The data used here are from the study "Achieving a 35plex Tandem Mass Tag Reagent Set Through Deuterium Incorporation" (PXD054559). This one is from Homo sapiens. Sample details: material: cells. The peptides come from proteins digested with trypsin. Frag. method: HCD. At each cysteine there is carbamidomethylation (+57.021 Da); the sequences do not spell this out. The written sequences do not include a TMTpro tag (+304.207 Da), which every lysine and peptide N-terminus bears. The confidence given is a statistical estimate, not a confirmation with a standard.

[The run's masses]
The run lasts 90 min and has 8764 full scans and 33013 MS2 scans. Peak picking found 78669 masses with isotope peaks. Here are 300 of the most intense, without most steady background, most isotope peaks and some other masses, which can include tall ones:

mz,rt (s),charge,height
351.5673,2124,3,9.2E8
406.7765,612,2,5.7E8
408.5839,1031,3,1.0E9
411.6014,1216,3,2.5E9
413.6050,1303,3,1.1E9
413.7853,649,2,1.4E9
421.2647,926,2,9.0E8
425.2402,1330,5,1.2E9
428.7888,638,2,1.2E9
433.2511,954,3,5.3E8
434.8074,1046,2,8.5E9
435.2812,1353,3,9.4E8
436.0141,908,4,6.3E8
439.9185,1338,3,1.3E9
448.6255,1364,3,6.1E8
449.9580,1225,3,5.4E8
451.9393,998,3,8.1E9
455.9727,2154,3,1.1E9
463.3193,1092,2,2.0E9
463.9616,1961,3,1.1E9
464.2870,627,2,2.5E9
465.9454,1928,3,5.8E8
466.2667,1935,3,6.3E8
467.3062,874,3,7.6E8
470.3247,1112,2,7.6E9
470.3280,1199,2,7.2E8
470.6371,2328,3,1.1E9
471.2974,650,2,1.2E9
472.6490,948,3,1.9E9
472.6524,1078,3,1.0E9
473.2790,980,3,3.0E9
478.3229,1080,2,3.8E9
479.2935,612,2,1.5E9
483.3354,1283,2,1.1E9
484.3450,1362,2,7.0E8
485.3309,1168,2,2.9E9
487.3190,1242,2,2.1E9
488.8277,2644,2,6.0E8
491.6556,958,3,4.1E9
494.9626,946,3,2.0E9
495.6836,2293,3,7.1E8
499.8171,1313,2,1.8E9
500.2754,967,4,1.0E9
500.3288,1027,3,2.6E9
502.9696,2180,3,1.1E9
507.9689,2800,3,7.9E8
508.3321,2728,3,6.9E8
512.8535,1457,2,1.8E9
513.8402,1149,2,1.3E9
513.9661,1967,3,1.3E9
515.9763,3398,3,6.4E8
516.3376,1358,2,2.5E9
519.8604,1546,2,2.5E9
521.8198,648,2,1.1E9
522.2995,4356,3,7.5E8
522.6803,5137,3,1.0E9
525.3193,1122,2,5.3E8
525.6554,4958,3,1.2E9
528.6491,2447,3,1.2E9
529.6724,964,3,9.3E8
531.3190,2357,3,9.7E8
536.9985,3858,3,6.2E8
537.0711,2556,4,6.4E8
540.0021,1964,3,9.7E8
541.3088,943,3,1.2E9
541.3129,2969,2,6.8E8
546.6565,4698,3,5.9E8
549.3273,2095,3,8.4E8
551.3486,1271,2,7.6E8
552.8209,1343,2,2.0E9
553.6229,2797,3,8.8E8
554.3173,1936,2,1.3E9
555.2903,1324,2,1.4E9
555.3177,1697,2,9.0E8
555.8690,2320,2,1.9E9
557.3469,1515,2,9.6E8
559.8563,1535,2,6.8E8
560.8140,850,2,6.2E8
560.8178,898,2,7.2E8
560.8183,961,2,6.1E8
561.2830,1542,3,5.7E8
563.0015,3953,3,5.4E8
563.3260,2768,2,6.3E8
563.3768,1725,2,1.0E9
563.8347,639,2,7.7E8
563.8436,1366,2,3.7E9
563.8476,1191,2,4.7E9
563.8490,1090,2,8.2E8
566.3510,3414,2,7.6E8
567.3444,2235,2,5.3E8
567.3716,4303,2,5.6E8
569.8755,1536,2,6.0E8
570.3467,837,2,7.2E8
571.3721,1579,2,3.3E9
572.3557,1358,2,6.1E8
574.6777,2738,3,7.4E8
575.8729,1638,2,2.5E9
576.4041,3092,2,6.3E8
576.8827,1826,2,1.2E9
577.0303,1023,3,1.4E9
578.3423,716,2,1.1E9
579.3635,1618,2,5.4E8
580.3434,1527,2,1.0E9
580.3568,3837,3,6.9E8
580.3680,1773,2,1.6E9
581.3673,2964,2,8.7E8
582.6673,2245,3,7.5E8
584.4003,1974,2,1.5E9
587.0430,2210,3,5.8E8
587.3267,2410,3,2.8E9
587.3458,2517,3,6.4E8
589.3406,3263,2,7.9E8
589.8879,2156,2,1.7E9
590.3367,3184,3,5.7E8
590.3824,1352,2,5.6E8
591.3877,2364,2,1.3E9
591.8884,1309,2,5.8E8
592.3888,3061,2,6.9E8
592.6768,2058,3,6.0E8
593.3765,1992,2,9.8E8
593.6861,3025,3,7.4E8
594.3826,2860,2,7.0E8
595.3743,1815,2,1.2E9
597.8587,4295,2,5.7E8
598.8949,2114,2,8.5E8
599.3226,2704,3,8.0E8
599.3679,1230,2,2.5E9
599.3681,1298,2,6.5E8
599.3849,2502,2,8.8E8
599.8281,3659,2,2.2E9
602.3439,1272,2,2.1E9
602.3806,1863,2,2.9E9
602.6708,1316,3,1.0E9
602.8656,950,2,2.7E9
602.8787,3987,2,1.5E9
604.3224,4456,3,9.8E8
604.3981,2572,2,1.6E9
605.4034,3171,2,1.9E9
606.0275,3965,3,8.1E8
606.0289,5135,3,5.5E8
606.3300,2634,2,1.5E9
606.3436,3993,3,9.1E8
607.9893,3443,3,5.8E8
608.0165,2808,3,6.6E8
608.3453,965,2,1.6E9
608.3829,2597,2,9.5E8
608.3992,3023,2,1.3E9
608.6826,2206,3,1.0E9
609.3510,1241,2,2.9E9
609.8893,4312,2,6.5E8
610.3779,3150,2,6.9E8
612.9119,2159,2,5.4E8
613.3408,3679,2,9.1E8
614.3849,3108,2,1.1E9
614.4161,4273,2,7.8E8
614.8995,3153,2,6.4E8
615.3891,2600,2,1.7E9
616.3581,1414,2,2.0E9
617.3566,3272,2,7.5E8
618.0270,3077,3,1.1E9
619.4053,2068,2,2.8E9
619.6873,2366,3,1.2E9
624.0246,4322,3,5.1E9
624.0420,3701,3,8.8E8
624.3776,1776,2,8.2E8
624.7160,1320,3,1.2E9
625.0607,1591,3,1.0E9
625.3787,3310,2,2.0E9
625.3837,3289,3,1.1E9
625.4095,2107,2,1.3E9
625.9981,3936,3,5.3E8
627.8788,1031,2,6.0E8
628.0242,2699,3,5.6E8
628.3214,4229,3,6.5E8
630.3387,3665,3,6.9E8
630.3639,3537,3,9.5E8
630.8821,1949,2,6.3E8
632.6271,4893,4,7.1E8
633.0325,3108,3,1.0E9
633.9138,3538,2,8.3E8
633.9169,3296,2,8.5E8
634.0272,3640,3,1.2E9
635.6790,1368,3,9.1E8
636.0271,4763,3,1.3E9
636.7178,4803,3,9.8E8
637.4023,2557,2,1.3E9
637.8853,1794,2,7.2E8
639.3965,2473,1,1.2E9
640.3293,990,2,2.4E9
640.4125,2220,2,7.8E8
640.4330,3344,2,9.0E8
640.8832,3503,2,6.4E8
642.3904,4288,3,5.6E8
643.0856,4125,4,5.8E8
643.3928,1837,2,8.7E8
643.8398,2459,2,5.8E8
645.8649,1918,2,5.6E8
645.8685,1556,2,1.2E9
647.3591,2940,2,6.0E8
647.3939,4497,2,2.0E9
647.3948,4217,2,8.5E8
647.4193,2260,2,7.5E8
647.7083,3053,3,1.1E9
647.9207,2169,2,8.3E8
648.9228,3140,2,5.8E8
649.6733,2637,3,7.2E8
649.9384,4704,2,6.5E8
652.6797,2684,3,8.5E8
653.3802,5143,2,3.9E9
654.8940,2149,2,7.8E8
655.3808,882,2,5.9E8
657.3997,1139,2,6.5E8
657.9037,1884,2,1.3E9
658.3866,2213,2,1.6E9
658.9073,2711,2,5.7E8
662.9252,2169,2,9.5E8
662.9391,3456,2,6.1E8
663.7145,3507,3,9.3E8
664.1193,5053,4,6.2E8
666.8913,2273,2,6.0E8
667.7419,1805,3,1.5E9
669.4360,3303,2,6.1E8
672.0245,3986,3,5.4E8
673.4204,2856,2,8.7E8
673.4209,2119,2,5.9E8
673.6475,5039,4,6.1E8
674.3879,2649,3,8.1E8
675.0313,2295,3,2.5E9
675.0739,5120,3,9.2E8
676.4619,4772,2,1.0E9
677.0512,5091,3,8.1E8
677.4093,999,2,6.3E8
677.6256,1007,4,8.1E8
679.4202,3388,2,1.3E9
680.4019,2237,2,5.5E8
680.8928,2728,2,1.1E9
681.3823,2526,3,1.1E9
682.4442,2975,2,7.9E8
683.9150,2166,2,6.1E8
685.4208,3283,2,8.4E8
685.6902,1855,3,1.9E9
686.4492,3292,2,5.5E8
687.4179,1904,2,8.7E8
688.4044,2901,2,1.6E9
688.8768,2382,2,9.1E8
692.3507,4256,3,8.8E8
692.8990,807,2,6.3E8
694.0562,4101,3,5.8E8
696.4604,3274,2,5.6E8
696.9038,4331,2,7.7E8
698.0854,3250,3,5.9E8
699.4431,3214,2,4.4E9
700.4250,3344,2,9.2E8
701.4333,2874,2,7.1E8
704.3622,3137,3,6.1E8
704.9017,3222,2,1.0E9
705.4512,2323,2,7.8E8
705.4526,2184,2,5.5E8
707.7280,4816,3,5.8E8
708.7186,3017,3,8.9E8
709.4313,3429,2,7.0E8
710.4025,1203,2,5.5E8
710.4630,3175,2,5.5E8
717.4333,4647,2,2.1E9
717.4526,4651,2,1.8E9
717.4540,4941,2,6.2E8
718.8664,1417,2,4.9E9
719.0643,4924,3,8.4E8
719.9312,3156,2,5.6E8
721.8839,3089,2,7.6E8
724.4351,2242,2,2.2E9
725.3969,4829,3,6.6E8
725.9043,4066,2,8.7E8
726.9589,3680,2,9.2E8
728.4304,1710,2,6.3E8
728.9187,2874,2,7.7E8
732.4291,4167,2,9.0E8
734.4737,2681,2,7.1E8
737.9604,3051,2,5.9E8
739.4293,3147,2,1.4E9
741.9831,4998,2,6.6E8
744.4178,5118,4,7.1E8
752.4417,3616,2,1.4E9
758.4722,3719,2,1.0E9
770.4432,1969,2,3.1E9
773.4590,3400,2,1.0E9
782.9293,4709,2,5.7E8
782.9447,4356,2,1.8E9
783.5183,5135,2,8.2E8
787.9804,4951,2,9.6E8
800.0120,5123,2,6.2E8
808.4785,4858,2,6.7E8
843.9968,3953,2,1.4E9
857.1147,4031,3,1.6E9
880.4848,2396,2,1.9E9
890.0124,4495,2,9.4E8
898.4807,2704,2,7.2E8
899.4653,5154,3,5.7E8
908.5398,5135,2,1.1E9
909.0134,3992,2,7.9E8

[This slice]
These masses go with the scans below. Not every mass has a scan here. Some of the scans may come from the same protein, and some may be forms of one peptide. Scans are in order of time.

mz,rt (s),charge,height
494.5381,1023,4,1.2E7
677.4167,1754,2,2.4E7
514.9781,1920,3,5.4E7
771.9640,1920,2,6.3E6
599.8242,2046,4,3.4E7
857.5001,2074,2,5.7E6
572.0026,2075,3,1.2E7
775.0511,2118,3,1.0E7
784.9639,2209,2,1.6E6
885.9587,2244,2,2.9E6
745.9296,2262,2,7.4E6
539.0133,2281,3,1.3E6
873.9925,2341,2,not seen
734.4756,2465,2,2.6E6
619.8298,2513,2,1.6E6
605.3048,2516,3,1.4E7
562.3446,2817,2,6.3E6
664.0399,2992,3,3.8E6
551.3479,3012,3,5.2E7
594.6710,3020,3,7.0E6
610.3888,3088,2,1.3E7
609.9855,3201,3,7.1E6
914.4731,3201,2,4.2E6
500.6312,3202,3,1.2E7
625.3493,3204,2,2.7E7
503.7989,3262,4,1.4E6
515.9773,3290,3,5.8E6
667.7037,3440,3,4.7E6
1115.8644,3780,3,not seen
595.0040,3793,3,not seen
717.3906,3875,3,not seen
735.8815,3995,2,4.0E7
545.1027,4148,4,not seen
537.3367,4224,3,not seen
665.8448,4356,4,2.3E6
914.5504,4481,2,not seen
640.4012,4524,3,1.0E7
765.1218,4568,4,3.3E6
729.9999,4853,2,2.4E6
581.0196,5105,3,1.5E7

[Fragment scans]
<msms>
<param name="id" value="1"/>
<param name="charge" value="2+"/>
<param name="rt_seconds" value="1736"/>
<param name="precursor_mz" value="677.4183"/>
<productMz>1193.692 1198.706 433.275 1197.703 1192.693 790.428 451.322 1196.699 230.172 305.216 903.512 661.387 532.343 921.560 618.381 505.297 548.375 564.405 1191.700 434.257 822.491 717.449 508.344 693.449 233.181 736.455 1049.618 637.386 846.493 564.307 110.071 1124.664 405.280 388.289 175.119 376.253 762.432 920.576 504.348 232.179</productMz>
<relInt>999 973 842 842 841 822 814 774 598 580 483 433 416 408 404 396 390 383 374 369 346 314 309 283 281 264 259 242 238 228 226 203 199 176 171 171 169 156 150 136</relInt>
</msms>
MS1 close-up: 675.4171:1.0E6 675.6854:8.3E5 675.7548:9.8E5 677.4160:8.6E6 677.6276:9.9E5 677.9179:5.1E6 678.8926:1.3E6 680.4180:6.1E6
Likeliest peptide: EAIVEGK, 99%
Ion assignments: 451.322 -> y1; 508.344 -> y2; 637.386 -> y3; 736.455 -> y4; 920.576 -> y6; 434.257 -> b1; 505.297 -> b2; 618.381 -> b3; 717.449 -> b4; 846.493 -> b5; 903.512 -> b6; 305.216 -> whole tag

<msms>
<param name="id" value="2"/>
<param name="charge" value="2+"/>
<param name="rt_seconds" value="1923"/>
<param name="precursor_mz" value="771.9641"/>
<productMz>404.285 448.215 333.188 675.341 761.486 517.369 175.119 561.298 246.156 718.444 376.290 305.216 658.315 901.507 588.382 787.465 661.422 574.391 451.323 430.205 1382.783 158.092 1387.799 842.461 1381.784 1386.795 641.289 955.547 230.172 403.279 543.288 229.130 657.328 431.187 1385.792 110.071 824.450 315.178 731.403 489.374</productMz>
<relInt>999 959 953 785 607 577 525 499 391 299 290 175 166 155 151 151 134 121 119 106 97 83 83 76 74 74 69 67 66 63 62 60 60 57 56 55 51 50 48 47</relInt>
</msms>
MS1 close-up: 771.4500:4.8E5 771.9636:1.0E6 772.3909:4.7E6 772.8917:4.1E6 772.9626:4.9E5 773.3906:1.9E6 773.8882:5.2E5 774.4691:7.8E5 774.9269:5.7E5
Likeliest peptide: SFTTTIHK, 90%
Ion assignments: 451.323 -> y1; 588.382 -> y2; 842.461 -> b5; 955.547 -> b6; 824.450 -> b5-H2O; 110.071 -> imm H; 305.216 -> whole tag

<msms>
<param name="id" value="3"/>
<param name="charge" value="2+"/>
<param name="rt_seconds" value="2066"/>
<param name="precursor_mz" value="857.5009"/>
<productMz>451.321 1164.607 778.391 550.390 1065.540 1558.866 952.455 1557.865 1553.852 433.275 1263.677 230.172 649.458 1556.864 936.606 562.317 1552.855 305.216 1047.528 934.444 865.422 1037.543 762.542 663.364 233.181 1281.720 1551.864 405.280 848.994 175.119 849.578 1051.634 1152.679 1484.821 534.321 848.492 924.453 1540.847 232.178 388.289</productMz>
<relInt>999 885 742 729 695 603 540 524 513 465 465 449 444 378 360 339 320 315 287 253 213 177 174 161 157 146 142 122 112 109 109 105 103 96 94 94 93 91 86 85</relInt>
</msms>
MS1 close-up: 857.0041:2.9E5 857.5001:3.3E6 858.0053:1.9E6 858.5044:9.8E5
Likeliest peptide: QETDSSLVVK, 99%
Ion assignments: 451.321 -> y1; 550.390 -> y2; 649.458 -> y3; 762.542 -> y4; 849.578 -> y5; 936.606 -> y6; 1051.634 -> y7; 1152.679 -> y8; 1281.720 -> y9; 433.275 -> b1; 562.317 -> b2; 663.364 -> b3; 778.391 -> b4; 865.422 -> b5; 952.455 -> b6; 1065.540 -> b7; 1164.607 -> b8; 1263.677 -> b9; 934.444 -> b6-H2O; 1047.528 -> b7-H2O; 405.280 -> a1; 534.321 -> a2; 1037.543 -> a7; 848.492 -> precursor-H2O(2+); 305.216 -> whole tag; 848.994 -> precursor-H2O(2+) iso1

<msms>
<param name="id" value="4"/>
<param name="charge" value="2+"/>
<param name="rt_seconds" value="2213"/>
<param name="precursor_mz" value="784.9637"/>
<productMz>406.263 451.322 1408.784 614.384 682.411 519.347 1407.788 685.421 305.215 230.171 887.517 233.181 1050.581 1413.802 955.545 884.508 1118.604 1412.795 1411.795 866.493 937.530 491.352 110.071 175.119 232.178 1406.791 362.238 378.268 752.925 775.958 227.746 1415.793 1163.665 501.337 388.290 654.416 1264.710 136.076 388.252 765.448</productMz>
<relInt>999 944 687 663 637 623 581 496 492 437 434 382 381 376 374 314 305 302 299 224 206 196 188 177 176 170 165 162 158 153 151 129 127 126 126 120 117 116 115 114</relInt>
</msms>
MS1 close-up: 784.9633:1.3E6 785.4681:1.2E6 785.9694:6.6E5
Likeliest peptide: TIYTTAYK, 99%
Ion assignments: 451.322 -> y1; 614.384 -> y2; 685.421 -> y3; 887.517 -> y5; 1050.581 -> y6; 1163.665 -> y7; 406.263 -> b1; 519.347 -> b2; 682.411 -> b3; 884.508 -> b5; 955.545 -> b6; 1118.604 -> b7; 501.337 -> b2-H2O; 765.448 -> b4-H2O; 866.493 -> b5-H2O; 937.530 -> b6-H2O; 378.268 -> a1; 491.352 -> a2; 654.416 -> a3; 775.958 -> precursor-H2O(2+); 136.076 -> imm Y; 305.215 -> whole tag

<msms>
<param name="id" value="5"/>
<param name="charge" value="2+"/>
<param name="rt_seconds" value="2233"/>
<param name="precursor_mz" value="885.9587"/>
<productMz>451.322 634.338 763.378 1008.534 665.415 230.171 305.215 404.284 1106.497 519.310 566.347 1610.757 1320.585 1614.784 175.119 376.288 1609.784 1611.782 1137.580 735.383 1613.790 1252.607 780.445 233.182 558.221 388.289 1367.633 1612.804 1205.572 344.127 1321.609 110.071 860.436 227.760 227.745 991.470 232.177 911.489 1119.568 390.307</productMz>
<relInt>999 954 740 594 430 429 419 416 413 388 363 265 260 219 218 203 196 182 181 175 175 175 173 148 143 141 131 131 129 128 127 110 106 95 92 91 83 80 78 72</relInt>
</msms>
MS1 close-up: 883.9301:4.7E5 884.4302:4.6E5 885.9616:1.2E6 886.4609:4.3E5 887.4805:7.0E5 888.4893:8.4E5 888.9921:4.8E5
Likeliest peptide: VDDEPMDVDK, 99%
Ion assignments: 451.322 -> y1; 566.347 -> y2; 665.415 -> y3; 780.445 -> y4; 911.489 -> y5; 1008.534 -> y6; 1137.580 -> y7; 1252.607 -> y8; 1367.633 -> y9; 404.284 -> b1; 519.310 -> b2; 634.338 -> b3; 763.378 -> b4; 860.436 -> b5; 991.470 -> b6; 1106.497 -> b7; 1205.572 -> b8; 1320.585 -> b9; 1119.568 -> y7-H2O; 376.288 -> a1; 735.383 -> a4; 344.127 -> internal PMD; 558.221 -> internal PMDVD; 305.215 -> whole tag

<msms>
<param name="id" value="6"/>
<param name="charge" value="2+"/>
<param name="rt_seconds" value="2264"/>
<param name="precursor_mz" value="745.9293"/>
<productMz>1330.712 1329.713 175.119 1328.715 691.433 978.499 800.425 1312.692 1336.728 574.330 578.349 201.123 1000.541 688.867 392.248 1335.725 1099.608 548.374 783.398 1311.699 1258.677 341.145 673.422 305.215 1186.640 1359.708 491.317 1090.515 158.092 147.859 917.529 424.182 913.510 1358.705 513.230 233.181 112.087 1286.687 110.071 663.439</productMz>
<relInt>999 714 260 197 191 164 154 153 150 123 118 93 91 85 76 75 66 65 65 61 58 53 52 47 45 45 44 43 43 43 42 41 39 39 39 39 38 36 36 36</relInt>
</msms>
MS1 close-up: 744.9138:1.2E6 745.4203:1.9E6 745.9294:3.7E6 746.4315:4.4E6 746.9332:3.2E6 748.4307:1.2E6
Likeliest peptide: SVSLPENTAIR, 99%
Ion assignments: 175.119 -> y1; 574.330 -> y5; 800.425 -> y7; 913.510 -> y8; 1000.541 -> y9; 1099.608 -> y10; 392.248 -> b1; 491.317 -> b2; 578.349 -> b3; 691.433 -> b4; 917.529 -> b6; 158.092 -> y1-NH3; 783.398 -> y7-NH3; 673.422 -> b4-H2O; 1186.640 -> b9-NH3; 663.439 -> a4; 341.145 -> internal PEN; 513.230 -> internal PENTA; 112.087 -> imm R-NH3; 305.215 -> whole tag

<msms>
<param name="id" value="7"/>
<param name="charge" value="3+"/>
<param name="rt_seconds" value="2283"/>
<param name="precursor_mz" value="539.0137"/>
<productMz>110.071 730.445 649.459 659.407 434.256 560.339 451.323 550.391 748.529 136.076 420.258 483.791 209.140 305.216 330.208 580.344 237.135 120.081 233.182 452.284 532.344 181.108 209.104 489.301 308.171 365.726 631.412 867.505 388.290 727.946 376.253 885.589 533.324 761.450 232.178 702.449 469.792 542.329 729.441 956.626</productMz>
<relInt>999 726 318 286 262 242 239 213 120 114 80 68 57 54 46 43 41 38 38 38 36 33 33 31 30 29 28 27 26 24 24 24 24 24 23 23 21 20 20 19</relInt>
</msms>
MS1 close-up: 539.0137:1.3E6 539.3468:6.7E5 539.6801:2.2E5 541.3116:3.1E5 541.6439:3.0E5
Likeliest peptide: PSAVAHVVVK, 99%
Ion assignments: 451.323 -> y1; 550.391 -> y2; 649.459 -> y3; 748.529 -> y4; 885.589 -> y5; 956.626 -> y6; 489.301 -> b2; 560.339 -> b3; 659.407 -> b4; 730.445 -> b5; 867.505 -> b6; 434.256 -> b6(2+); 483.791 -> b7(2+); 533.324 -> b8(2+); 542.329 -> b3-H2O; 532.344 -> a3; 631.412 -> a4; 702.449 -> a5; 181.108 -> internal AH-CO; 209.104 -> internal AH; 209.140 -> internal HV-CO; 237.135 -> internal HV; 308.171 -> internal VAH; 110.071 -> imm H; 305.216 -> whole tag

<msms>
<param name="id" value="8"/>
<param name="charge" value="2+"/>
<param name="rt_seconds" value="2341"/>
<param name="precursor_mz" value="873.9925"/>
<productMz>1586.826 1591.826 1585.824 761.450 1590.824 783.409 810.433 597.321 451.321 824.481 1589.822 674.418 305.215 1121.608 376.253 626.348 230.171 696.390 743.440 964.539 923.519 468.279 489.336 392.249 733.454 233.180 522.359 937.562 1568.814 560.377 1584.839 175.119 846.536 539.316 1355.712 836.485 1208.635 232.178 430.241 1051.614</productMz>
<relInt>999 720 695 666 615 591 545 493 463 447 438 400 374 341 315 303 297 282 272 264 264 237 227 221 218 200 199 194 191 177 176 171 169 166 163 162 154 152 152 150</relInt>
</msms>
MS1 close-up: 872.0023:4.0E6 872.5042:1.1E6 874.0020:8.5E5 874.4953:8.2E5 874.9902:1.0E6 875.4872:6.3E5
Likeliest peptide: YEVNIGSSAAK, 90%
Ion assignments: 451.321 -> y1; 522.359 -> y2; 824.481 -> y6; 937.562 -> y7; 1051.614 -> y8; 468.279 -> b1; 597.321 -> b2; 696.390 -> b3; 810.433 -> b4; 923.519 -> b5; 305.215 -> whole tag

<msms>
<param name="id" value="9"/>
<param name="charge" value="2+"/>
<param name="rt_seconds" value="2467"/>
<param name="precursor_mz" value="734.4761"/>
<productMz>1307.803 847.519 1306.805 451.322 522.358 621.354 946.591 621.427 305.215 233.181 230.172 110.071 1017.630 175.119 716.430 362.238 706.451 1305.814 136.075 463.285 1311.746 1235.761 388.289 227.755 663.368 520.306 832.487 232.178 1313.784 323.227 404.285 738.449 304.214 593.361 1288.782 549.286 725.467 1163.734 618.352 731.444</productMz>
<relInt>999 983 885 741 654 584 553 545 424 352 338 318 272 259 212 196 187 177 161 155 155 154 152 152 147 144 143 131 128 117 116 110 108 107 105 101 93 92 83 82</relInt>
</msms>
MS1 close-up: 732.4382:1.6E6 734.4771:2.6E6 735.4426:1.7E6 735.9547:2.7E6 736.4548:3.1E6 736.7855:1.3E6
Likeliest peptide: GTGTIIVAK, 99%
Ion assignments: 451.322 -> y1; 522.358 -> y2; 621.427 -> y3; 362.238 -> b1; 463.285 -> b2; 520.306 -> b3; 621.354 -> b4; 847.519 -> b6; 946.591 -> b7; 1017.630 -> b8; 716.430 -> b5-H2O; 593.361 -> a4; 725.467 -> precursor-H2O(2+); 305.215 -> whole tag

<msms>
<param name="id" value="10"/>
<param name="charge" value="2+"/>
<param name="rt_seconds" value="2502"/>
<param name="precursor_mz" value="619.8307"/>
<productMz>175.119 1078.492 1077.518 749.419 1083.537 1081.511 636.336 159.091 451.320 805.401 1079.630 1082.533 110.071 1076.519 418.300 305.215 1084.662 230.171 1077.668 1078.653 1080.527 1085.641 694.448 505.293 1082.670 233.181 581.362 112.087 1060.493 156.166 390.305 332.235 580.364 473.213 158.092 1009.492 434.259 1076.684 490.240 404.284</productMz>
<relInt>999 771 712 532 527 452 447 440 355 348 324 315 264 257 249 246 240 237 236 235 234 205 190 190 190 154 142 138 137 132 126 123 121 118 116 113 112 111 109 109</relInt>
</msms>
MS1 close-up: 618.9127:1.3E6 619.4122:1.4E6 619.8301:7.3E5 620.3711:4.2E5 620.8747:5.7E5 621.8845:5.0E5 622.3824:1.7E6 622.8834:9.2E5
Likeliest peptide: EAMLWER, 95%
Ion assignments: 175.119 -> y1; 490.240 -> y3; 805.401 -> y6; 434.259 -> b1; 505.293 -> b2; 636.336 -> b3; 749.419 -> b4; 158.092 -> y1-NH3; 473.213 -> y3-NH3; 112.087 -> imm R-NH3; 159.091 -> imm W; 305.215 -> whole tag

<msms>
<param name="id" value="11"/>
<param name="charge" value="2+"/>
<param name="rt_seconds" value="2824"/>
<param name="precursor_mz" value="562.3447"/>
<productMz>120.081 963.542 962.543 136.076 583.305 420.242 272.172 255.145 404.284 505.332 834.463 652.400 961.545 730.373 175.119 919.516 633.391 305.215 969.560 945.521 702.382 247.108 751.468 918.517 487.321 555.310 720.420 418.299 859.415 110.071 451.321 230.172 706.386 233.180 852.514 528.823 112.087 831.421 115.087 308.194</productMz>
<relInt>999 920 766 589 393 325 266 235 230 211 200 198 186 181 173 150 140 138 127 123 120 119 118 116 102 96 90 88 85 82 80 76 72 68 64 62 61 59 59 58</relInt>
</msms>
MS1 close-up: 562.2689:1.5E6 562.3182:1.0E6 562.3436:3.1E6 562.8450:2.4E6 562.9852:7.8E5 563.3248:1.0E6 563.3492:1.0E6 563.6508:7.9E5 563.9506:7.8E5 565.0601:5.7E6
Likeliest peptide: LSFVTPR, 99%
Ion assignments: 175.119 -> y1; 272.172 -> y2; 706.386 -> y6; 418.299 -> b1; 505.332 -> b2; 652.400 -> b3; 751.468 -> b4; 852.514 -> b5; 255.145 -> y2-NH3; 487.321 -> b2-H2O; 112.087 -> imm R-NH3; 120.081 -> imm F; 305.215 -> whole tag

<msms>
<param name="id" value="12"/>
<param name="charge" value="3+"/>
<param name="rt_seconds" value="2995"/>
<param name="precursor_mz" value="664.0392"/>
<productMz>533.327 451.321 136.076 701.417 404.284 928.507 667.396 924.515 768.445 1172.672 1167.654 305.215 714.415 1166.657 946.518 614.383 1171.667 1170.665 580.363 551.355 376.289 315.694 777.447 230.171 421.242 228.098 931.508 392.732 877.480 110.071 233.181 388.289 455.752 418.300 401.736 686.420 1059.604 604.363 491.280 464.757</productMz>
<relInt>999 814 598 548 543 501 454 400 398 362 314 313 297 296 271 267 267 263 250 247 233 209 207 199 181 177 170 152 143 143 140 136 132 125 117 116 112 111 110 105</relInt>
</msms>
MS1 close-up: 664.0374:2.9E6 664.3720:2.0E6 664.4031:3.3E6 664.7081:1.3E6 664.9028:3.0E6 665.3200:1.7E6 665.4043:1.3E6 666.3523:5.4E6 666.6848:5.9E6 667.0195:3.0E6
Likeliest peptide: LDPATGSLYTSEK, 99%
Ion assignments: 451.321 -> y1; 580.363 -> y2; 667.396 -> y3; 768.445 -> y4; 931.508 -> y5; 418.300 -> b1; 533.327 -> b2; 701.417 -> b4; 946.518 -> b7; 1059.604 -> b8; 928.507 -> b7-H2O; 136.076 -> imm Y; 305.215 -> whole tag

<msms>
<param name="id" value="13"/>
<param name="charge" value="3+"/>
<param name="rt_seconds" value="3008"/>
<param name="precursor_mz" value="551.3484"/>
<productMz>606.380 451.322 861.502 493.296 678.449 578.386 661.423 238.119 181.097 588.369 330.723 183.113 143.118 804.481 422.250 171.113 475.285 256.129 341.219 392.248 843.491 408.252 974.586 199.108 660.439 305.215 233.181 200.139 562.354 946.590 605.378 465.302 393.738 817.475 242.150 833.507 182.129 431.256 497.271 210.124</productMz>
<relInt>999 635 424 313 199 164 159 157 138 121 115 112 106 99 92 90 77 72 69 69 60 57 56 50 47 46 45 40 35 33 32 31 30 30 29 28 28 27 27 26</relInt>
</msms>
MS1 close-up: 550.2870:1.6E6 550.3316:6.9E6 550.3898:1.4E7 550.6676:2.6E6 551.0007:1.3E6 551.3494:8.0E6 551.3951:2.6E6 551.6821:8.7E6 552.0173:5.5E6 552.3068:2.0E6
Likeliest peptide: STLPTGIQVK, 99%
Ion assignments: 451.322 -> y1; 678.449 -> y3; 392.248 -> b1; 493.296 -> b2; 606.380 -> b3; 804.481 -> b5; 861.502 -> b6; 974.586 -> b7; 660.439 -> y3-H2O; 661.423 -> y3-NH3; 475.285 -> b2-H2O; 588.369 -> b3-H2O; 843.491 -> b6-H2O; 465.302 -> a2; 578.386 -> a3; 833.507 -> a6; 946.590 -> a7; 143.118 -> internal GI-CO; 171.113 -> internal GI; 181.097 -> internal PT-H2O; 199.108 -> internal PT; 238.119 -> internal PTG-H2O; 242.150 -> internal IQ; 256.129 -> internal PTG; 341.219 -> internal IQV; 497.271 -> internal PTGIQ; 305.215 -> whole tag

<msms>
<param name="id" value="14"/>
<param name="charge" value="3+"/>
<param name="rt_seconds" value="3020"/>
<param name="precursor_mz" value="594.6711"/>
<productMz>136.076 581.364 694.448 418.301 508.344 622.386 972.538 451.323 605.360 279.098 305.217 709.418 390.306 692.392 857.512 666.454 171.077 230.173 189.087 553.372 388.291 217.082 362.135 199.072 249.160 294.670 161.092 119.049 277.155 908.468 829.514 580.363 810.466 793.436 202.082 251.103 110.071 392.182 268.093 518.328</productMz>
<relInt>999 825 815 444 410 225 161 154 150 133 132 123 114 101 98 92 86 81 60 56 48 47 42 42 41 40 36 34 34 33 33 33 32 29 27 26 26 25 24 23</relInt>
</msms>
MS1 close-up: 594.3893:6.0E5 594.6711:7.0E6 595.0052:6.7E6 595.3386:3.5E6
Likeliest peptide: IYLYDTSNGK, 99%
Ion assignments: 451.323 -> y1; 508.344 -> y2; 622.386 -> y3; 709.418 -> y4; 810.466 -> y5; 418.301 -> b1; 581.364 -> b2; 694.448 -> b3; 857.512 -> b4; 972.538 -> b5; 605.360 -> y3-NH3; 692.392 -> y4-NH3; 793.436 -> y5-NH3; 908.468 -> y6-NH3; 390.306 -> a1; 553.372 -> a2; 666.454 -> a3; 829.514 -> a4; 161.092 -> internal TS-CO; 171.077 -> internal TS-H2O; 189.087 -> internal TS; 199.072 -> internal DT-H2O; 202.082 -> internal SN; 217.082 -> internal DT; 249.160 -> internal YL-CO; 251.103 -> internal YD-CO; 277.155 -> internal YL; 279.098 -> internal YD; 392.182 -> internal LYD; 136.076 -> imm Y; 305.217 -> whole tag

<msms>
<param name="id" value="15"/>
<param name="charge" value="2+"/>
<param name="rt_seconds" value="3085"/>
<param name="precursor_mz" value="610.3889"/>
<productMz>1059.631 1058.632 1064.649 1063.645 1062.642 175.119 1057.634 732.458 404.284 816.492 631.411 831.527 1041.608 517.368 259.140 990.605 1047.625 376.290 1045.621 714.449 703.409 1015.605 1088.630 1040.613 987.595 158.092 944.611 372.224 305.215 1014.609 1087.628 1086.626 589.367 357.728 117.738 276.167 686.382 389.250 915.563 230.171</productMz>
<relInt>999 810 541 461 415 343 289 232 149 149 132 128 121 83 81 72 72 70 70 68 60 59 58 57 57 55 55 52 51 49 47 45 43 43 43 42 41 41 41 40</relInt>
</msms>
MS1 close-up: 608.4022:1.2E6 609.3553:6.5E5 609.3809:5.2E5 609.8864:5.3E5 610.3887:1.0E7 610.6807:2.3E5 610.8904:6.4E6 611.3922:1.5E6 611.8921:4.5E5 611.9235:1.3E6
Likeliest peptide: VLNTVLTR, 99%
Ion assignments: 175.119 -> y1; 276.167 -> y2; 389.250 -> y3; 589.367 -> y5; 703.409 -> y6; 816.492 -> y7; 404.284 -> b1; 517.368 -> b2; 631.411 -> b3; 732.458 -> b4; 831.527 -> b5; 944.611 -> b6; 158.092 -> y1-NH3; 259.140 -> y2-NH3; 372.224 -> y3-NH3; 686.382 -> y6-NH3; 714.449 -> b4-H2O; 376.290 -> a1; 305.215 -> whole tag

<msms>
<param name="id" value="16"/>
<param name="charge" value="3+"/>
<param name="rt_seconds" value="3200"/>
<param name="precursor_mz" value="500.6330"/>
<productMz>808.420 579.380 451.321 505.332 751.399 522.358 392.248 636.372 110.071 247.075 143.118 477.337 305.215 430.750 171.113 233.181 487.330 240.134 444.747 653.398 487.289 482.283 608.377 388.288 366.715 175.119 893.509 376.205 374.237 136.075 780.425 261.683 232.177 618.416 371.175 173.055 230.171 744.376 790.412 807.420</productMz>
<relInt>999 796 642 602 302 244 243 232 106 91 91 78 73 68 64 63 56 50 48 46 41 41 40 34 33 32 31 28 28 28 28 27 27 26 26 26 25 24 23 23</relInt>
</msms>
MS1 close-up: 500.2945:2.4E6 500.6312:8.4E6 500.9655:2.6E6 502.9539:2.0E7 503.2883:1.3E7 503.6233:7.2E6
Likeliest peptide: SLMDGLGAK, 99%
Ion assignments: 451.321 -> y1; 522.358 -> y2; 261.683 -> y2(2+); 579.380 -> y3; 392.248 -> b1; 505.332 -> b2; 636.372 -> b3; 751.399 -> b4; 808.420 -> b5; 790.412 -> b5-H2O; 477.337 -> a2; 608.377 -> a3; 780.425 -> a5; 143.118 -> internal GL-CO; 171.113 -> internal GL; 173.055 -> internal DG; 247.075 -> internal MD; 305.215 -> whole tag

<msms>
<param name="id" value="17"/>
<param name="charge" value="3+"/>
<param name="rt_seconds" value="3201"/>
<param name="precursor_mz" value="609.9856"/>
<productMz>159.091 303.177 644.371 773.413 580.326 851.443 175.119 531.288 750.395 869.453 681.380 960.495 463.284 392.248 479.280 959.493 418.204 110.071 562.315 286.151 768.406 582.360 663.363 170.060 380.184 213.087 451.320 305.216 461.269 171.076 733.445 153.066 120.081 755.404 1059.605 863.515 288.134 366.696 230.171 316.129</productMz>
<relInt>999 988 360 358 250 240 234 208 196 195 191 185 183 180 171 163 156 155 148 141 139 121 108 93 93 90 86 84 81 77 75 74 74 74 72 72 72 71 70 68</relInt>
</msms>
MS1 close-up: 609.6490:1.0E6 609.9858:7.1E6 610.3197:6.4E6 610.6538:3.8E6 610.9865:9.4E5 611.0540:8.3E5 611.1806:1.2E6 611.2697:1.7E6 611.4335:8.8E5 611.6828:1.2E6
Likeliest peptide: SSTTSTWELLDQR, 99%
Ion assignments: 175.119 -> y1; 303.177 -> y2; 418.204 -> y3; 531.288 -> y4; 644.371 -> y5; 773.413 -> y6; 959.493 -> y7; 392.248 -> b1; 479.280 -> b2; 580.326 -> b3; 681.380 -> b4; 768.406 -> b5; 869.453 -> b6; 286.151 -> y2-NH3; 755.404 -> y6-H2O; 461.269 -> b2-H2O; 562.315 -> b3-H2O; 663.363 -> b4-H2O; 750.395 -> b5-H2O; 851.443 -> b6-H2O; 288.134 -> internal TW; 316.129 -> internal WE; 159.091 -> imm W; 305.216 -> whole tag; 960.495 -> y7 iso1

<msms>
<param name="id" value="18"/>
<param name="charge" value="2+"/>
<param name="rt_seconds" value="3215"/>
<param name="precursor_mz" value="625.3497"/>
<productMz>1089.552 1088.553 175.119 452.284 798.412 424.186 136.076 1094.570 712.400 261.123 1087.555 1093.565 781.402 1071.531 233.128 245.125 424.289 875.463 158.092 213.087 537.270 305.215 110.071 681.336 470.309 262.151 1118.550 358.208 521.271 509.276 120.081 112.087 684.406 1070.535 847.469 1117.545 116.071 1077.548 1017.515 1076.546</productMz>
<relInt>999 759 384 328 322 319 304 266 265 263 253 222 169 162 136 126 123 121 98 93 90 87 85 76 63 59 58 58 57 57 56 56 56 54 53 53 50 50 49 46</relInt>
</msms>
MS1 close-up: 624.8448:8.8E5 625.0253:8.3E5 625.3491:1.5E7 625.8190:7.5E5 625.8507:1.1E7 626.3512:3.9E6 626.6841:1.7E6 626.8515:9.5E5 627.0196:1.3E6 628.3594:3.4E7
Likeliest peptide: FPYYLSR, 98%
Ion assignments: 175.119 -> y1; 262.151 -> y2; 798.412 -> y6; 452.284 -> b1; 712.400 -> b3; 875.463 -> b4; 158.092 -> y1-NH3; 245.125 -> y2-NH3; 358.208 -> y3-NH3; 521.271 -> y4-NH3; 424.289 -> a1; 684.406 -> a3; 847.469 -> a4; 424.186 -> internal PYY; 537.270 -> internal PYYL; 112.087 -> imm R-NH3; 120.081 -> imm F; 136.076 -> imm Y; 305.215 -> whole tag

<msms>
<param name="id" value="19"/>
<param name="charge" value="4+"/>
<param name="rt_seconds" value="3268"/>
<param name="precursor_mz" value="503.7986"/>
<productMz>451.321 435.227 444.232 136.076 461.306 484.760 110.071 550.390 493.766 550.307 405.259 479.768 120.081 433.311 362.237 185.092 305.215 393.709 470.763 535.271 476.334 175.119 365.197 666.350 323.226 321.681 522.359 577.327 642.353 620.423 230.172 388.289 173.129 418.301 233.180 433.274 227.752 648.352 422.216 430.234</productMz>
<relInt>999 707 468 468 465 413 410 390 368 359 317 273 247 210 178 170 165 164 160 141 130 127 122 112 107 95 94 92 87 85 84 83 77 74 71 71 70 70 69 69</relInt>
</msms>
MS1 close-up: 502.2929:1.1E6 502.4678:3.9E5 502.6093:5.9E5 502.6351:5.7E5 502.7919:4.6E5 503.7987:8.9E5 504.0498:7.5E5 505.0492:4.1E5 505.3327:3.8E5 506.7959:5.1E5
Likeliest peptide: AEHSGTVLYSLVK, 99%
Ion assignments: 451.321 -> y1; 550.390 -> y2; 642.353 -> b3; 321.681 -> b3(2+); 365.197 -> b4(2+); 393.709 -> b5(2+); 444.232 -> b6(2+); 493.766 -> b7(2+); 550.307 -> b8(2+); 433.311 -> y1-H2O; 435.227 -> b6-H2O(2+); 484.760 -> b7-H2O(2+); 666.350 -> b10-H2O(2+); 110.071 -> imm H; 136.076 -> imm Y; 305.215 -> whole tag

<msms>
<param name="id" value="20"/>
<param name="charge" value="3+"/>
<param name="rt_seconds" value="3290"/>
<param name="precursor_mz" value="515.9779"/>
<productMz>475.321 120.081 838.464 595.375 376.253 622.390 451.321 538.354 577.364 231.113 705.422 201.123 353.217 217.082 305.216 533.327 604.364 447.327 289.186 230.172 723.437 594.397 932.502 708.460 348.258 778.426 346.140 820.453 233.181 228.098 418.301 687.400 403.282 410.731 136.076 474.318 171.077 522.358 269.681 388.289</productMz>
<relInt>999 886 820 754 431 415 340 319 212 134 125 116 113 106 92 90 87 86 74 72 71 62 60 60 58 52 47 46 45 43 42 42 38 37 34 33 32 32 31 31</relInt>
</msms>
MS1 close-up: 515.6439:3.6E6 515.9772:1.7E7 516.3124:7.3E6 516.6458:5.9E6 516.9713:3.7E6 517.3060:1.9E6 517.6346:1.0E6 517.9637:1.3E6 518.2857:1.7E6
Likeliest peptide: AVFTDLGSK, 99%
Ion assignments: 451.321 -> y1; 538.354 -> y2; 269.681 -> y2(2+); 595.375 -> y3; 708.460 -> y4; 376.253 -> b1; 475.321 -> b2; 622.390 -> b3; 723.437 -> b4; 838.464 -> b5; 577.364 -> y3-H2O; 289.186 -> y3-H2O(2+); 705.422 -> b4-H2O; 820.453 -> b5-H2O; 348.258 -> a1; 447.327 -> a2; 594.397 -> a3; 217.082 -> internal TD; 120.081 -> imm F; 305.216 -> whole tag

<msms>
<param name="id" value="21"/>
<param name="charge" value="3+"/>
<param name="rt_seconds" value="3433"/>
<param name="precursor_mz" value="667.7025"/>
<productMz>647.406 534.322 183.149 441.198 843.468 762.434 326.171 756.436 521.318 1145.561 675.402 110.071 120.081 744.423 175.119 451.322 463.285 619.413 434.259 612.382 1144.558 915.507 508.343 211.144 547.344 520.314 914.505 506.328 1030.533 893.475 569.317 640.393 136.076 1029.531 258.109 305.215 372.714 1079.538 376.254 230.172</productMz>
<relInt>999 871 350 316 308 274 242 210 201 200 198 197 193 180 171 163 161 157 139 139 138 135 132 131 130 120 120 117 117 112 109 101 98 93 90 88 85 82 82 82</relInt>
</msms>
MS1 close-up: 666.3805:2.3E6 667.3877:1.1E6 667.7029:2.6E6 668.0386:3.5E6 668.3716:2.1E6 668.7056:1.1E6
Likeliest peptide: ASAIPLDDASSGPIQVR, 99%
Ion assignments: 175.119 -> y1; 612.382 -> y5; 756.436 -> y7; 843.468 -> y8; 914.505 -> y9; 1029.531 -> y10; 1144.558 -> y11; 376.254 -> b1; 463.285 -> b2; 534.322 -> b3; 647.406 -> b4; 506.328 -> a3; 619.413 -> a4; 183.149 -> internal IP-CO; 211.144 -> internal IP; 326.171 -> internal PLD; 441.198 -> internal PLDD; 305.215 -> whole tag; 915.507 -> y9 iso1; 1030.533 -> y10 iso1

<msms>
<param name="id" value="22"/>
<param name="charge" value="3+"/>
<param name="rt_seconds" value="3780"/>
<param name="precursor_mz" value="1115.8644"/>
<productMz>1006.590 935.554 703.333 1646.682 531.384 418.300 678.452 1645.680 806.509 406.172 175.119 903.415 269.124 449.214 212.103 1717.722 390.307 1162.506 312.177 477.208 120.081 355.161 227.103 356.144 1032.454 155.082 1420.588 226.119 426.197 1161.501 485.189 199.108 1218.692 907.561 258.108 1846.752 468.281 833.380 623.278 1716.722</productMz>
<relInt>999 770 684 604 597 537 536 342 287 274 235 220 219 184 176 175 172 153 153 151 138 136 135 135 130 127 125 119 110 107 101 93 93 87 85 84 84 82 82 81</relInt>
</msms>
Likeliest peptide: ILFQEAPNGPGAEAPEEEEEAEPYMHR isolated at M+1, 90%; alternatively ILFQEAPN(+0.98)GPGAEAPEEEEEAEPYMHR, 10%
The extra dalton could be deamidation or an isotope peak.
Ion assignments under the best match: 175.119 -> y1; 312.177 -> y2; 703.333 -> y5; 903.415 -> y7; 1032.454 -> y8; 1161.501 -> y9; 1645.680 -> y13; 1716.722 -> y14; 418.300 -> b1; 531.384 -> b2; 678.452 -> b3; 806.509 -> b4; 935.554 -> b5; 1006.590 -> b6; 390.307 -> a1; 907.561 -> a5; 155.082 -> internal GP; 199.108 -> internal PE-CO; 212.103 -> internal PN; 226.119 -> internal PGA; 227.103 -> internal PE; 258.108 -> internal QE; 269.124 -> internal PNG; 355.161 -> internal PGAE; 356.144 -> internal PEE; 426.197 -> internal QEAP; 485.189 -> internal PEEE; 120.081 -> imm F; 1162.506 -> y9 iso1; 1646.682 -> y13 iso1; 1717.722 -> y14 iso1

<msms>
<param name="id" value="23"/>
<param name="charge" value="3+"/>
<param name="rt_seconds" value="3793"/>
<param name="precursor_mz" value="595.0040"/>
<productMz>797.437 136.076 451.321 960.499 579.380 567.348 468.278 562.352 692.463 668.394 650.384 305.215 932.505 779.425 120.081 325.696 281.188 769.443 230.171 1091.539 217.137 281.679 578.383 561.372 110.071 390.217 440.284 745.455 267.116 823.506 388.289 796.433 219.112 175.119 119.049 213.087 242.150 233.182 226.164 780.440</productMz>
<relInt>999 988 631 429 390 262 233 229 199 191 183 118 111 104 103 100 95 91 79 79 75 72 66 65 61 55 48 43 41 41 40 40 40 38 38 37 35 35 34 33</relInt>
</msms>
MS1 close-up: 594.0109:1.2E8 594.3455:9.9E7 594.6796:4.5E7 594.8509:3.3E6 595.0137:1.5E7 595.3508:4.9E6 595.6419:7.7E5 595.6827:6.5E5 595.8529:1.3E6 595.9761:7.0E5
Likeliest peptide: YVTEYMLQK, 99%
Ion assignments: 451.321 -> y1; 226.164 -> y1(2+); 579.380 -> y2; 692.463 -> y3; 823.506 -> y4; 468.278 -> b1; 567.348 -> b2; 668.394 -> b3; 797.437 -> b4; 960.499 -> b5; 1091.539 -> b6; 561.372 -> y2-H2O; 562.352 -> y2-NH3; 281.679 -> y2-NH3(2+); 650.384 -> b3-H2O; 779.425 -> b4-H2O; 440.284 -> a1; 769.443 -> a4; 932.505 -> a5; 242.150 -> internal LQ; 136.076 -> imm Y; 305.215 -> whole tag

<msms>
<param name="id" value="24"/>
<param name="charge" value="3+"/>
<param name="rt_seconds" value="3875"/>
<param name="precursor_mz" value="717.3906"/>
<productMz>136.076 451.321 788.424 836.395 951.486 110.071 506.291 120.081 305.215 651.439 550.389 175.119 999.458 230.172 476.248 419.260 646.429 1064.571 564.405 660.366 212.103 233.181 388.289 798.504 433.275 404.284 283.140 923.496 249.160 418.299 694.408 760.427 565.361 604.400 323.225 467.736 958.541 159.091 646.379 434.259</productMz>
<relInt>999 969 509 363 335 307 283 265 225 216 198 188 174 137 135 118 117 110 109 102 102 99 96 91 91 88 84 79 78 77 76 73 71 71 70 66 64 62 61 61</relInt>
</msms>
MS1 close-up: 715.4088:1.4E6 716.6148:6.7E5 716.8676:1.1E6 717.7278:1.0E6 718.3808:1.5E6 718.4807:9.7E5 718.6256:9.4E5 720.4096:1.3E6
Likeliest peptide: NSPGQYIQCFTVK, 99%
Ion assignments: 451.321 -> y1; 550.389 -> y2; 651.439 -> y3; 798.504 -> y4; 958.541 -> y5; 419.260 -> b1; 506.291 -> b2; 660.366 -> b4; 788.424 -> b5; 951.486 -> b6; 1064.571 -> b7; 760.427 -> a5; 923.496 -> a6; 283.140 -> internal PGQ; 120.081 -> imm F; 136.076 -> imm Y; 305.215 -> whole tag

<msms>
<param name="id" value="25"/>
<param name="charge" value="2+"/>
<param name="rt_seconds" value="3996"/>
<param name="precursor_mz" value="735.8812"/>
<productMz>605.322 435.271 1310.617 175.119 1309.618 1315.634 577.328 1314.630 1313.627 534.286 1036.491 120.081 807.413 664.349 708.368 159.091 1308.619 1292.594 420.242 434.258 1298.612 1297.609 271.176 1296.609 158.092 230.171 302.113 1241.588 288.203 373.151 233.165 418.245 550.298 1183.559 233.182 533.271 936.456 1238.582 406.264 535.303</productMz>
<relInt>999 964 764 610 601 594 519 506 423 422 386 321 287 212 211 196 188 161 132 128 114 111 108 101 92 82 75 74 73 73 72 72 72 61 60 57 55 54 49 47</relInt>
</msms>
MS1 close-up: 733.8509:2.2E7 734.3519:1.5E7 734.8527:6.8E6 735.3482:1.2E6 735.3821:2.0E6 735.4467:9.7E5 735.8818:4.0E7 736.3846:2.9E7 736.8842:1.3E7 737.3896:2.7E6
Likeliest peptide: ETEAWDFLR, 99%
Ion assignments: 175.119 -> y1; 288.203 -> y2; 435.271 -> y3; 550.298 -> y4; 807.413 -> y6; 936.456 -> y7; 434.258 -> b1; 535.303 -> b2; 664.349 -> b3; 1036.491 -> b6; 1183.559 -> b7; 158.092 -> y1-NH3; 271.176 -> y2-NH3; 418.245 -> y3-NH3; 533.271 -> y4-NH3; 406.264 -> a1; 373.151 -> internal AWD; 120.081 -> imm F; 159.091 -> imm W

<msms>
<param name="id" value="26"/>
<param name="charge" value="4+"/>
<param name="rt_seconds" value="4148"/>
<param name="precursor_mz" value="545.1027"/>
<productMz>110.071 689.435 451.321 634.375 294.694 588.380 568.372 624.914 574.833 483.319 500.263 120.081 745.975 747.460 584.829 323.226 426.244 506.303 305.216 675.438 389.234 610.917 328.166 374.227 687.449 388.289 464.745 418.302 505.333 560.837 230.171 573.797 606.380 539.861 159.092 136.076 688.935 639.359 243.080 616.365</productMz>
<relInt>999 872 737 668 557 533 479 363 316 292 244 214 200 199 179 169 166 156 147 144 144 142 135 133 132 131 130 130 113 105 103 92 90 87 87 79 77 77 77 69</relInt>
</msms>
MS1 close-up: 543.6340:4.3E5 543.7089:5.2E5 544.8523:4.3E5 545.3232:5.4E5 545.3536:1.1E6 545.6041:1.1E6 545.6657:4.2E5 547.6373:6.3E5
Likeliest peptide: KLDIGLELVHK, 99%
Ion assignments: 451.321 -> y1; 588.380 -> y2; 294.694 -> y2(2+); 687.449 -> y3; 483.319 -> b3(2+); 539.861 -> b4(2+); 568.372 -> b5(2+); 624.914 -> b6(2+); 689.435 -> b7(2+); 745.975 -> b8(2+); 110.071 -> imm H; 305.216 -> whole tag

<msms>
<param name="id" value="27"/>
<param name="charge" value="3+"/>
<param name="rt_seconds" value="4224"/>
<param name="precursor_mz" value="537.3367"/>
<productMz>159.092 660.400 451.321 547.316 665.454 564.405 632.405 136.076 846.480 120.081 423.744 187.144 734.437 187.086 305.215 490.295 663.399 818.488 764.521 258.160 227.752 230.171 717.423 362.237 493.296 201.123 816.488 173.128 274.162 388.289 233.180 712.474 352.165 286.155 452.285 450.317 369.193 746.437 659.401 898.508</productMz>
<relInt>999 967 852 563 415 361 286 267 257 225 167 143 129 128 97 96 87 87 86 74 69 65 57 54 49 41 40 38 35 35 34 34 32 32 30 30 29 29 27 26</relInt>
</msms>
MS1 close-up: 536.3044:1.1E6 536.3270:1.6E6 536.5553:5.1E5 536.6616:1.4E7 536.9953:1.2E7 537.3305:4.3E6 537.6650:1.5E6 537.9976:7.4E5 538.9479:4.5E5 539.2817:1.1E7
Likeliest peptide: GQGLWVTLK, 99%
Ion assignments: 451.321 -> y1; 564.405 -> y2; 665.454 -> y3; 764.521 -> y4; 362.237 -> b1; 490.295 -> b2; 547.316 -> b3; 660.400 -> b4; 846.480 -> b5; 632.405 -> a4; 818.488 -> a5; 173.128 -> internal VT-CO; 201.123 -> internal VT; 258.160 -> internal WV-CO; 286.155 -> internal WV; 159.092 -> imm W; 305.215 -> whole tag

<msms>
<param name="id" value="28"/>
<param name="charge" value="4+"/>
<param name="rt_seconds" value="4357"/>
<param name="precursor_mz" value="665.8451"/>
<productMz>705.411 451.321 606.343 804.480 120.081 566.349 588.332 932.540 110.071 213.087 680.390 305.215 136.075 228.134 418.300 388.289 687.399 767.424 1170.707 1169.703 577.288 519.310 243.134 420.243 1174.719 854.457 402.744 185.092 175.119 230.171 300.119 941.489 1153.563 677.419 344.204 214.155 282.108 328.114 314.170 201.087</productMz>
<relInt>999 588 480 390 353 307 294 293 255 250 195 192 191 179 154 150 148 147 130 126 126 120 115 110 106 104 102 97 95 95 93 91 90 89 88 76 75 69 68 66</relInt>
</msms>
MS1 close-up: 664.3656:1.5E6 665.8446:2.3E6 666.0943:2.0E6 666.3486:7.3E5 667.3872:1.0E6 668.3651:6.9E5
Likeliest peptide: DVSVVQIEAFDPDSSSNDK, 99%
Ion assignments: 451.321 -> y1; 566.349 -> y2; 680.390 -> y3; 767.424 -> y4; 854.457 -> y5; 941.489 -> y6; 1153.563 -> y8; 577.288 -> y8(2+); 420.243 -> b1; 519.310 -> b2; 606.343 -> b3; 705.411 -> b4; 804.480 -> b5; 932.540 -> b6; 588.332 -> b3-H2O; 687.399 -> b4-H2O; 677.419 -> a4; 185.092 -> internal DP-CO; 201.087 -> internal EA; 213.087 -> internal DP; 228.134 -> internal VQ; 243.134 -> internal IE; 282.108 -> internal PDS-H2O; 300.119 -> internal PDS; 314.170 -> internal IEA; 328.114 -> internal DPD; 120.081 -> imm F; 305.215 -> whole tag

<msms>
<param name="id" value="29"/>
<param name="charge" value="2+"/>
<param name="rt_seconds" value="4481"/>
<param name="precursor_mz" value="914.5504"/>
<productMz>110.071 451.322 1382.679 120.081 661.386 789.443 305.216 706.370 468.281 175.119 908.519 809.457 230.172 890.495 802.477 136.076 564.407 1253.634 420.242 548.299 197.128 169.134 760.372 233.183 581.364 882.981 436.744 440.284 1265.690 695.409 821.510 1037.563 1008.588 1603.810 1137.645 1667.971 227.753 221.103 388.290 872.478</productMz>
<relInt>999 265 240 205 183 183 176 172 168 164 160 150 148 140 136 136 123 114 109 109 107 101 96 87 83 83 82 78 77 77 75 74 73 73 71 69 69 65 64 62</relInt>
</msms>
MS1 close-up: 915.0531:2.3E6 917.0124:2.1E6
Likeliest peptide: YLNNVVEQLK, 99%
Ion assignments: 451.322 -> y1; 564.407 -> y2; 821.510 -> y4; 468.281 -> b1; 581.364 -> b2; 695.409 -> b3; 809.457 -> b4; 908.519 -> b5; 440.284 -> a1; 136.076 -> imm Y; 305.216 -> whole tag

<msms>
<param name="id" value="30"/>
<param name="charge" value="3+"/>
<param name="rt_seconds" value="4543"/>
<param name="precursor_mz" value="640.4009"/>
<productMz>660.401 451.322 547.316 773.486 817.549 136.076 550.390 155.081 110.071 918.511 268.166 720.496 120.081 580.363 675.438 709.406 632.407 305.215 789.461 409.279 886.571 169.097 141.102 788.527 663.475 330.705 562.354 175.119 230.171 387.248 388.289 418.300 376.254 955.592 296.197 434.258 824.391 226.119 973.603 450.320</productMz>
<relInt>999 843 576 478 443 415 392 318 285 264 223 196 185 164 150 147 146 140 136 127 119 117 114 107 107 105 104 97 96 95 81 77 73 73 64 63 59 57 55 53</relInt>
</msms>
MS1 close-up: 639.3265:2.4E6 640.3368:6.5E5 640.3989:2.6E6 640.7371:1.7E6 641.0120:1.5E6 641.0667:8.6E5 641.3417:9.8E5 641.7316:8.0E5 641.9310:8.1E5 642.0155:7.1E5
Likeliest peptide: AGNILLSEPGLVK, 99%
Ion assignments: 451.322 -> y1; 550.390 -> y2; 663.475 -> y3; 720.496 -> y4; 817.549 -> y5; 409.279 -> y5(2+); 376.254 -> b1; 547.316 -> b3; 660.401 -> b4; 773.486 -> b5; 886.571 -> b6; 973.603 -> b7; 955.592 -> b7-H2O; 632.407 -> a4; 155.081 -> internal PG; 268.166 -> internal PGL; 305.215 -> whole tag

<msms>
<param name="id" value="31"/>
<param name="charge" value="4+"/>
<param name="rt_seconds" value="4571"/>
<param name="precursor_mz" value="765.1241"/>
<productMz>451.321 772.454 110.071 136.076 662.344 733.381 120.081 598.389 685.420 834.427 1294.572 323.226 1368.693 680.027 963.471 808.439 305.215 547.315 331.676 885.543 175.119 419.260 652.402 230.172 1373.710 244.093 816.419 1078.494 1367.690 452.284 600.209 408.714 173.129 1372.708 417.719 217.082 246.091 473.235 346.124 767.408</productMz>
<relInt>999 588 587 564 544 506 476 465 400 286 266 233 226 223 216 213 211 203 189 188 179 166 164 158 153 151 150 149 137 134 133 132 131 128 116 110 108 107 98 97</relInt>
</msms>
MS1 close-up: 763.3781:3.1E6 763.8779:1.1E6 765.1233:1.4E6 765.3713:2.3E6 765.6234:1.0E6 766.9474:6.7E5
Likeliest peptide: NQDATEDTDVQNMNEYLSSFK, 99%
Ion assignments: 451.321 -> y1; 598.389 -> y2; 685.420 -> y3; 772.454 -> y4; 885.543 -> y5; 419.260 -> b1; 547.315 -> b2; 662.344 -> b3; 733.381 -> b4; 834.427 -> b5; 963.471 -> b6; 1078.494 -> b7; 1294.572 -> b9; 816.419 -> b5-H2O; 217.082 -> internal DT; 244.093 -> internal QD; 246.091 -> internal NM; 346.124 -> internal TED; 120.081 -> imm F; 136.076 -> imm Y; 305.215 -> whole tag

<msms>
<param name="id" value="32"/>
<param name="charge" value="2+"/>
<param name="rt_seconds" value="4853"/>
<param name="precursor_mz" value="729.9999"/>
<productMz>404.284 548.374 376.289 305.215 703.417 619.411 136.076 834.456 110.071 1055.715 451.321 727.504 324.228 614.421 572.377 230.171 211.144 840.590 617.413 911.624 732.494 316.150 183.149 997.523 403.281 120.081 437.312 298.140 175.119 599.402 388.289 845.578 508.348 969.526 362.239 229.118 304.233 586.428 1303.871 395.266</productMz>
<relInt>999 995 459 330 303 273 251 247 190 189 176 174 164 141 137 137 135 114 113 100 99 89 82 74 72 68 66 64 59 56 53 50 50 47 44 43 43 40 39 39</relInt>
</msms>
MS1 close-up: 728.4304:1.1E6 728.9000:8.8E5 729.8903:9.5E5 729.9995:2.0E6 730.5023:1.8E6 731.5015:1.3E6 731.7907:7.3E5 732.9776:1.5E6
Likeliest peptide: VPLLLAPK, 99%
Ion assignments: 451.321 -> y1; 548.374 -> y2; 619.411 -> y3; 732.494 -> y4; 845.578 -> y5; 1055.715 -> y7; 404.284 -> b1; 614.421 -> b3; 727.504 -> b4; 840.590 -> b5; 911.624 -> b6; 376.289 -> a1; 586.428 -> a3; 183.149 -> internal PL-CO; 211.144 -> internal PL; 324.228 -> internal PLL; 395.266 -> internal LLAP; 437.312 -> internal PLLL; 508.348 -> internal PLLLA; 305.215 -> whole tag

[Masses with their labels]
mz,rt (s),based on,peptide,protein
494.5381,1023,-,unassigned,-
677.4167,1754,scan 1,EAIVEGK,DOCK1
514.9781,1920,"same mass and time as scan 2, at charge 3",SFTTTIHK,MAD2L1
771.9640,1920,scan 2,SFTTTIHK,MAD2L1
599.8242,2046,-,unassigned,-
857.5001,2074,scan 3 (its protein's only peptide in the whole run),QETDSSLVVK,ZNHIT6 (rests on one peptide)
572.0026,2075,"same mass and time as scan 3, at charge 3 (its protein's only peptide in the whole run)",QETDSSLVVK,ZNHIT6 (rests on one peptide)
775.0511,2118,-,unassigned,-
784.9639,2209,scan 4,TIYTTAYK,DOCK1
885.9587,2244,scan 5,VDDEPMDVDK,IK
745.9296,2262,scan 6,SVSLPENTAIR,FAT1
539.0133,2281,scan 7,PSAVAHVVVK,FAT1
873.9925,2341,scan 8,YEVNIGSSAAK,FAT1
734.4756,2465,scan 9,GTGTIIVAK,FAT1
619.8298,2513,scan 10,EAMLWER,CARS2 (or a close relative)
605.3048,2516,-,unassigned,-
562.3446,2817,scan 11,LSFVTPR,FAT1
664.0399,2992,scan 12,LDPATGSLYTSEK,FAT1
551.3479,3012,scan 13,STLPTGIQVK,FAT1
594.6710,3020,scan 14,IYLYDTSNGK,TDRKH
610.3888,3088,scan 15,VLNTVLTR,HELZ2
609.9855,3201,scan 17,SSTTSTWELLDQR,CARS2
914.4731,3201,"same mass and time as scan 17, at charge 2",SSTTSTWELLDQR,CARS2
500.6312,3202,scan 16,SLMDGLGAK,FAT1
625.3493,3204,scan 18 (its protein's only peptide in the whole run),FPYYLSR,ZNF579 (rests on one peptide)
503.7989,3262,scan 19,AEHSGTVLYSLVK,FAT1
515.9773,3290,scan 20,AVFTDLGSK,DOCK1
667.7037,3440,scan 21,ASAIPLDDASSGPIQVR,HELZ2
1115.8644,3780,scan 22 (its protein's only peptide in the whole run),ILFQEAPNGPGAEAPEEEEEAEPYMHR isolated at M+1,TAOK2 (or a close relative) (rests on one peptide)
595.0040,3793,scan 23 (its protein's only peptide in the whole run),YVTEYMLQK,PRDM15 (rests on one peptide)
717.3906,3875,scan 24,NSPGQYIQCFTVK,DOCK1
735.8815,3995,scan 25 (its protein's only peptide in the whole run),ETEAWDFLR,NSMCE3 (rests on one peptide)
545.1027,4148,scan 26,KLDIGLELVHK,TDRKH
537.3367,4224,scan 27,GQGLWVTLK,DOCK1
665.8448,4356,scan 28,DVSVVQIEAFDPDSSSNDK,FAT1
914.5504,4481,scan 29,YLNNVVEQLK,MAD2L1
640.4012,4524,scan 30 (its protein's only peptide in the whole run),AGNILLSEPGLVK,TAOK2 (or a close relative) (rests on one peptide)
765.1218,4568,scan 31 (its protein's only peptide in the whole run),NQDATEDTDVQNMNEYLSSFK,CHD3 (rests on one peptide)
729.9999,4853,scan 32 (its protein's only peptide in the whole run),VPLLLAPK,LRIG1 (rests on one peptide)
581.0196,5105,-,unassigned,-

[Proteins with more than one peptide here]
- Scans 1, 4, 20, 24 and 27: 5 peptides of Dedicator of cytokinesis protein 1 (DOCK1, Q14185). These scans cover residues 69-75, 280-288, 378-386, 1396-1408 and 1462-1469 of its 1865 residues.
- Scans 2 and 29: 2 peptides of Mitotic spindle assembly checkpoint protein MAD2A (MAD2L1, Q13257). These scans cover residues 64-73 and 185-192 of its 205 residues.
- Scans 6, 7, 8, 9, 11, 12, 13, 16, 19 and 28: 10 peptides of Protocadherin Fat 1 (FAT1, Q14517). These scans cover residues 155-165, 629-637, 718-727, 1155-1173, 1407-1415, 1507-1519, 2059-2068, 2601-2611, 2727-2739 and 3767-3773 of its 4588 residues.
- Scans 10 and 17: 2 peptides of Probable cysteine--tRNA ligase, mitochondrial (CARS2, Q9HA77). These scans cover residues 392-398 and 544-556 of its 564 residues. 1 of the peptides could also come from a close relative.
- Scans 14 and 26: 2 peptides of Tudor and KH domain-containing protein (TDRKH, Q9Y2W6). These scans cover residues 469-489 of its 561 residues.
- Scans 15 and 21: 2 peptides of 3'-5' exoribonuclease HELZ2 (HELZ2, Q9BYK8). These scans cover residues 1144-1151 and 1389-1405 of its 2896 residues.
- Scans 22 and 30: 2 peptides of Isoform 2 of Serine/threonine-protein kinase TAO2 (TAOK2, Q9UL54-2). These scans cover residues 154-166 and 315-341 of its 1049 residues. Each could also come from a close relative.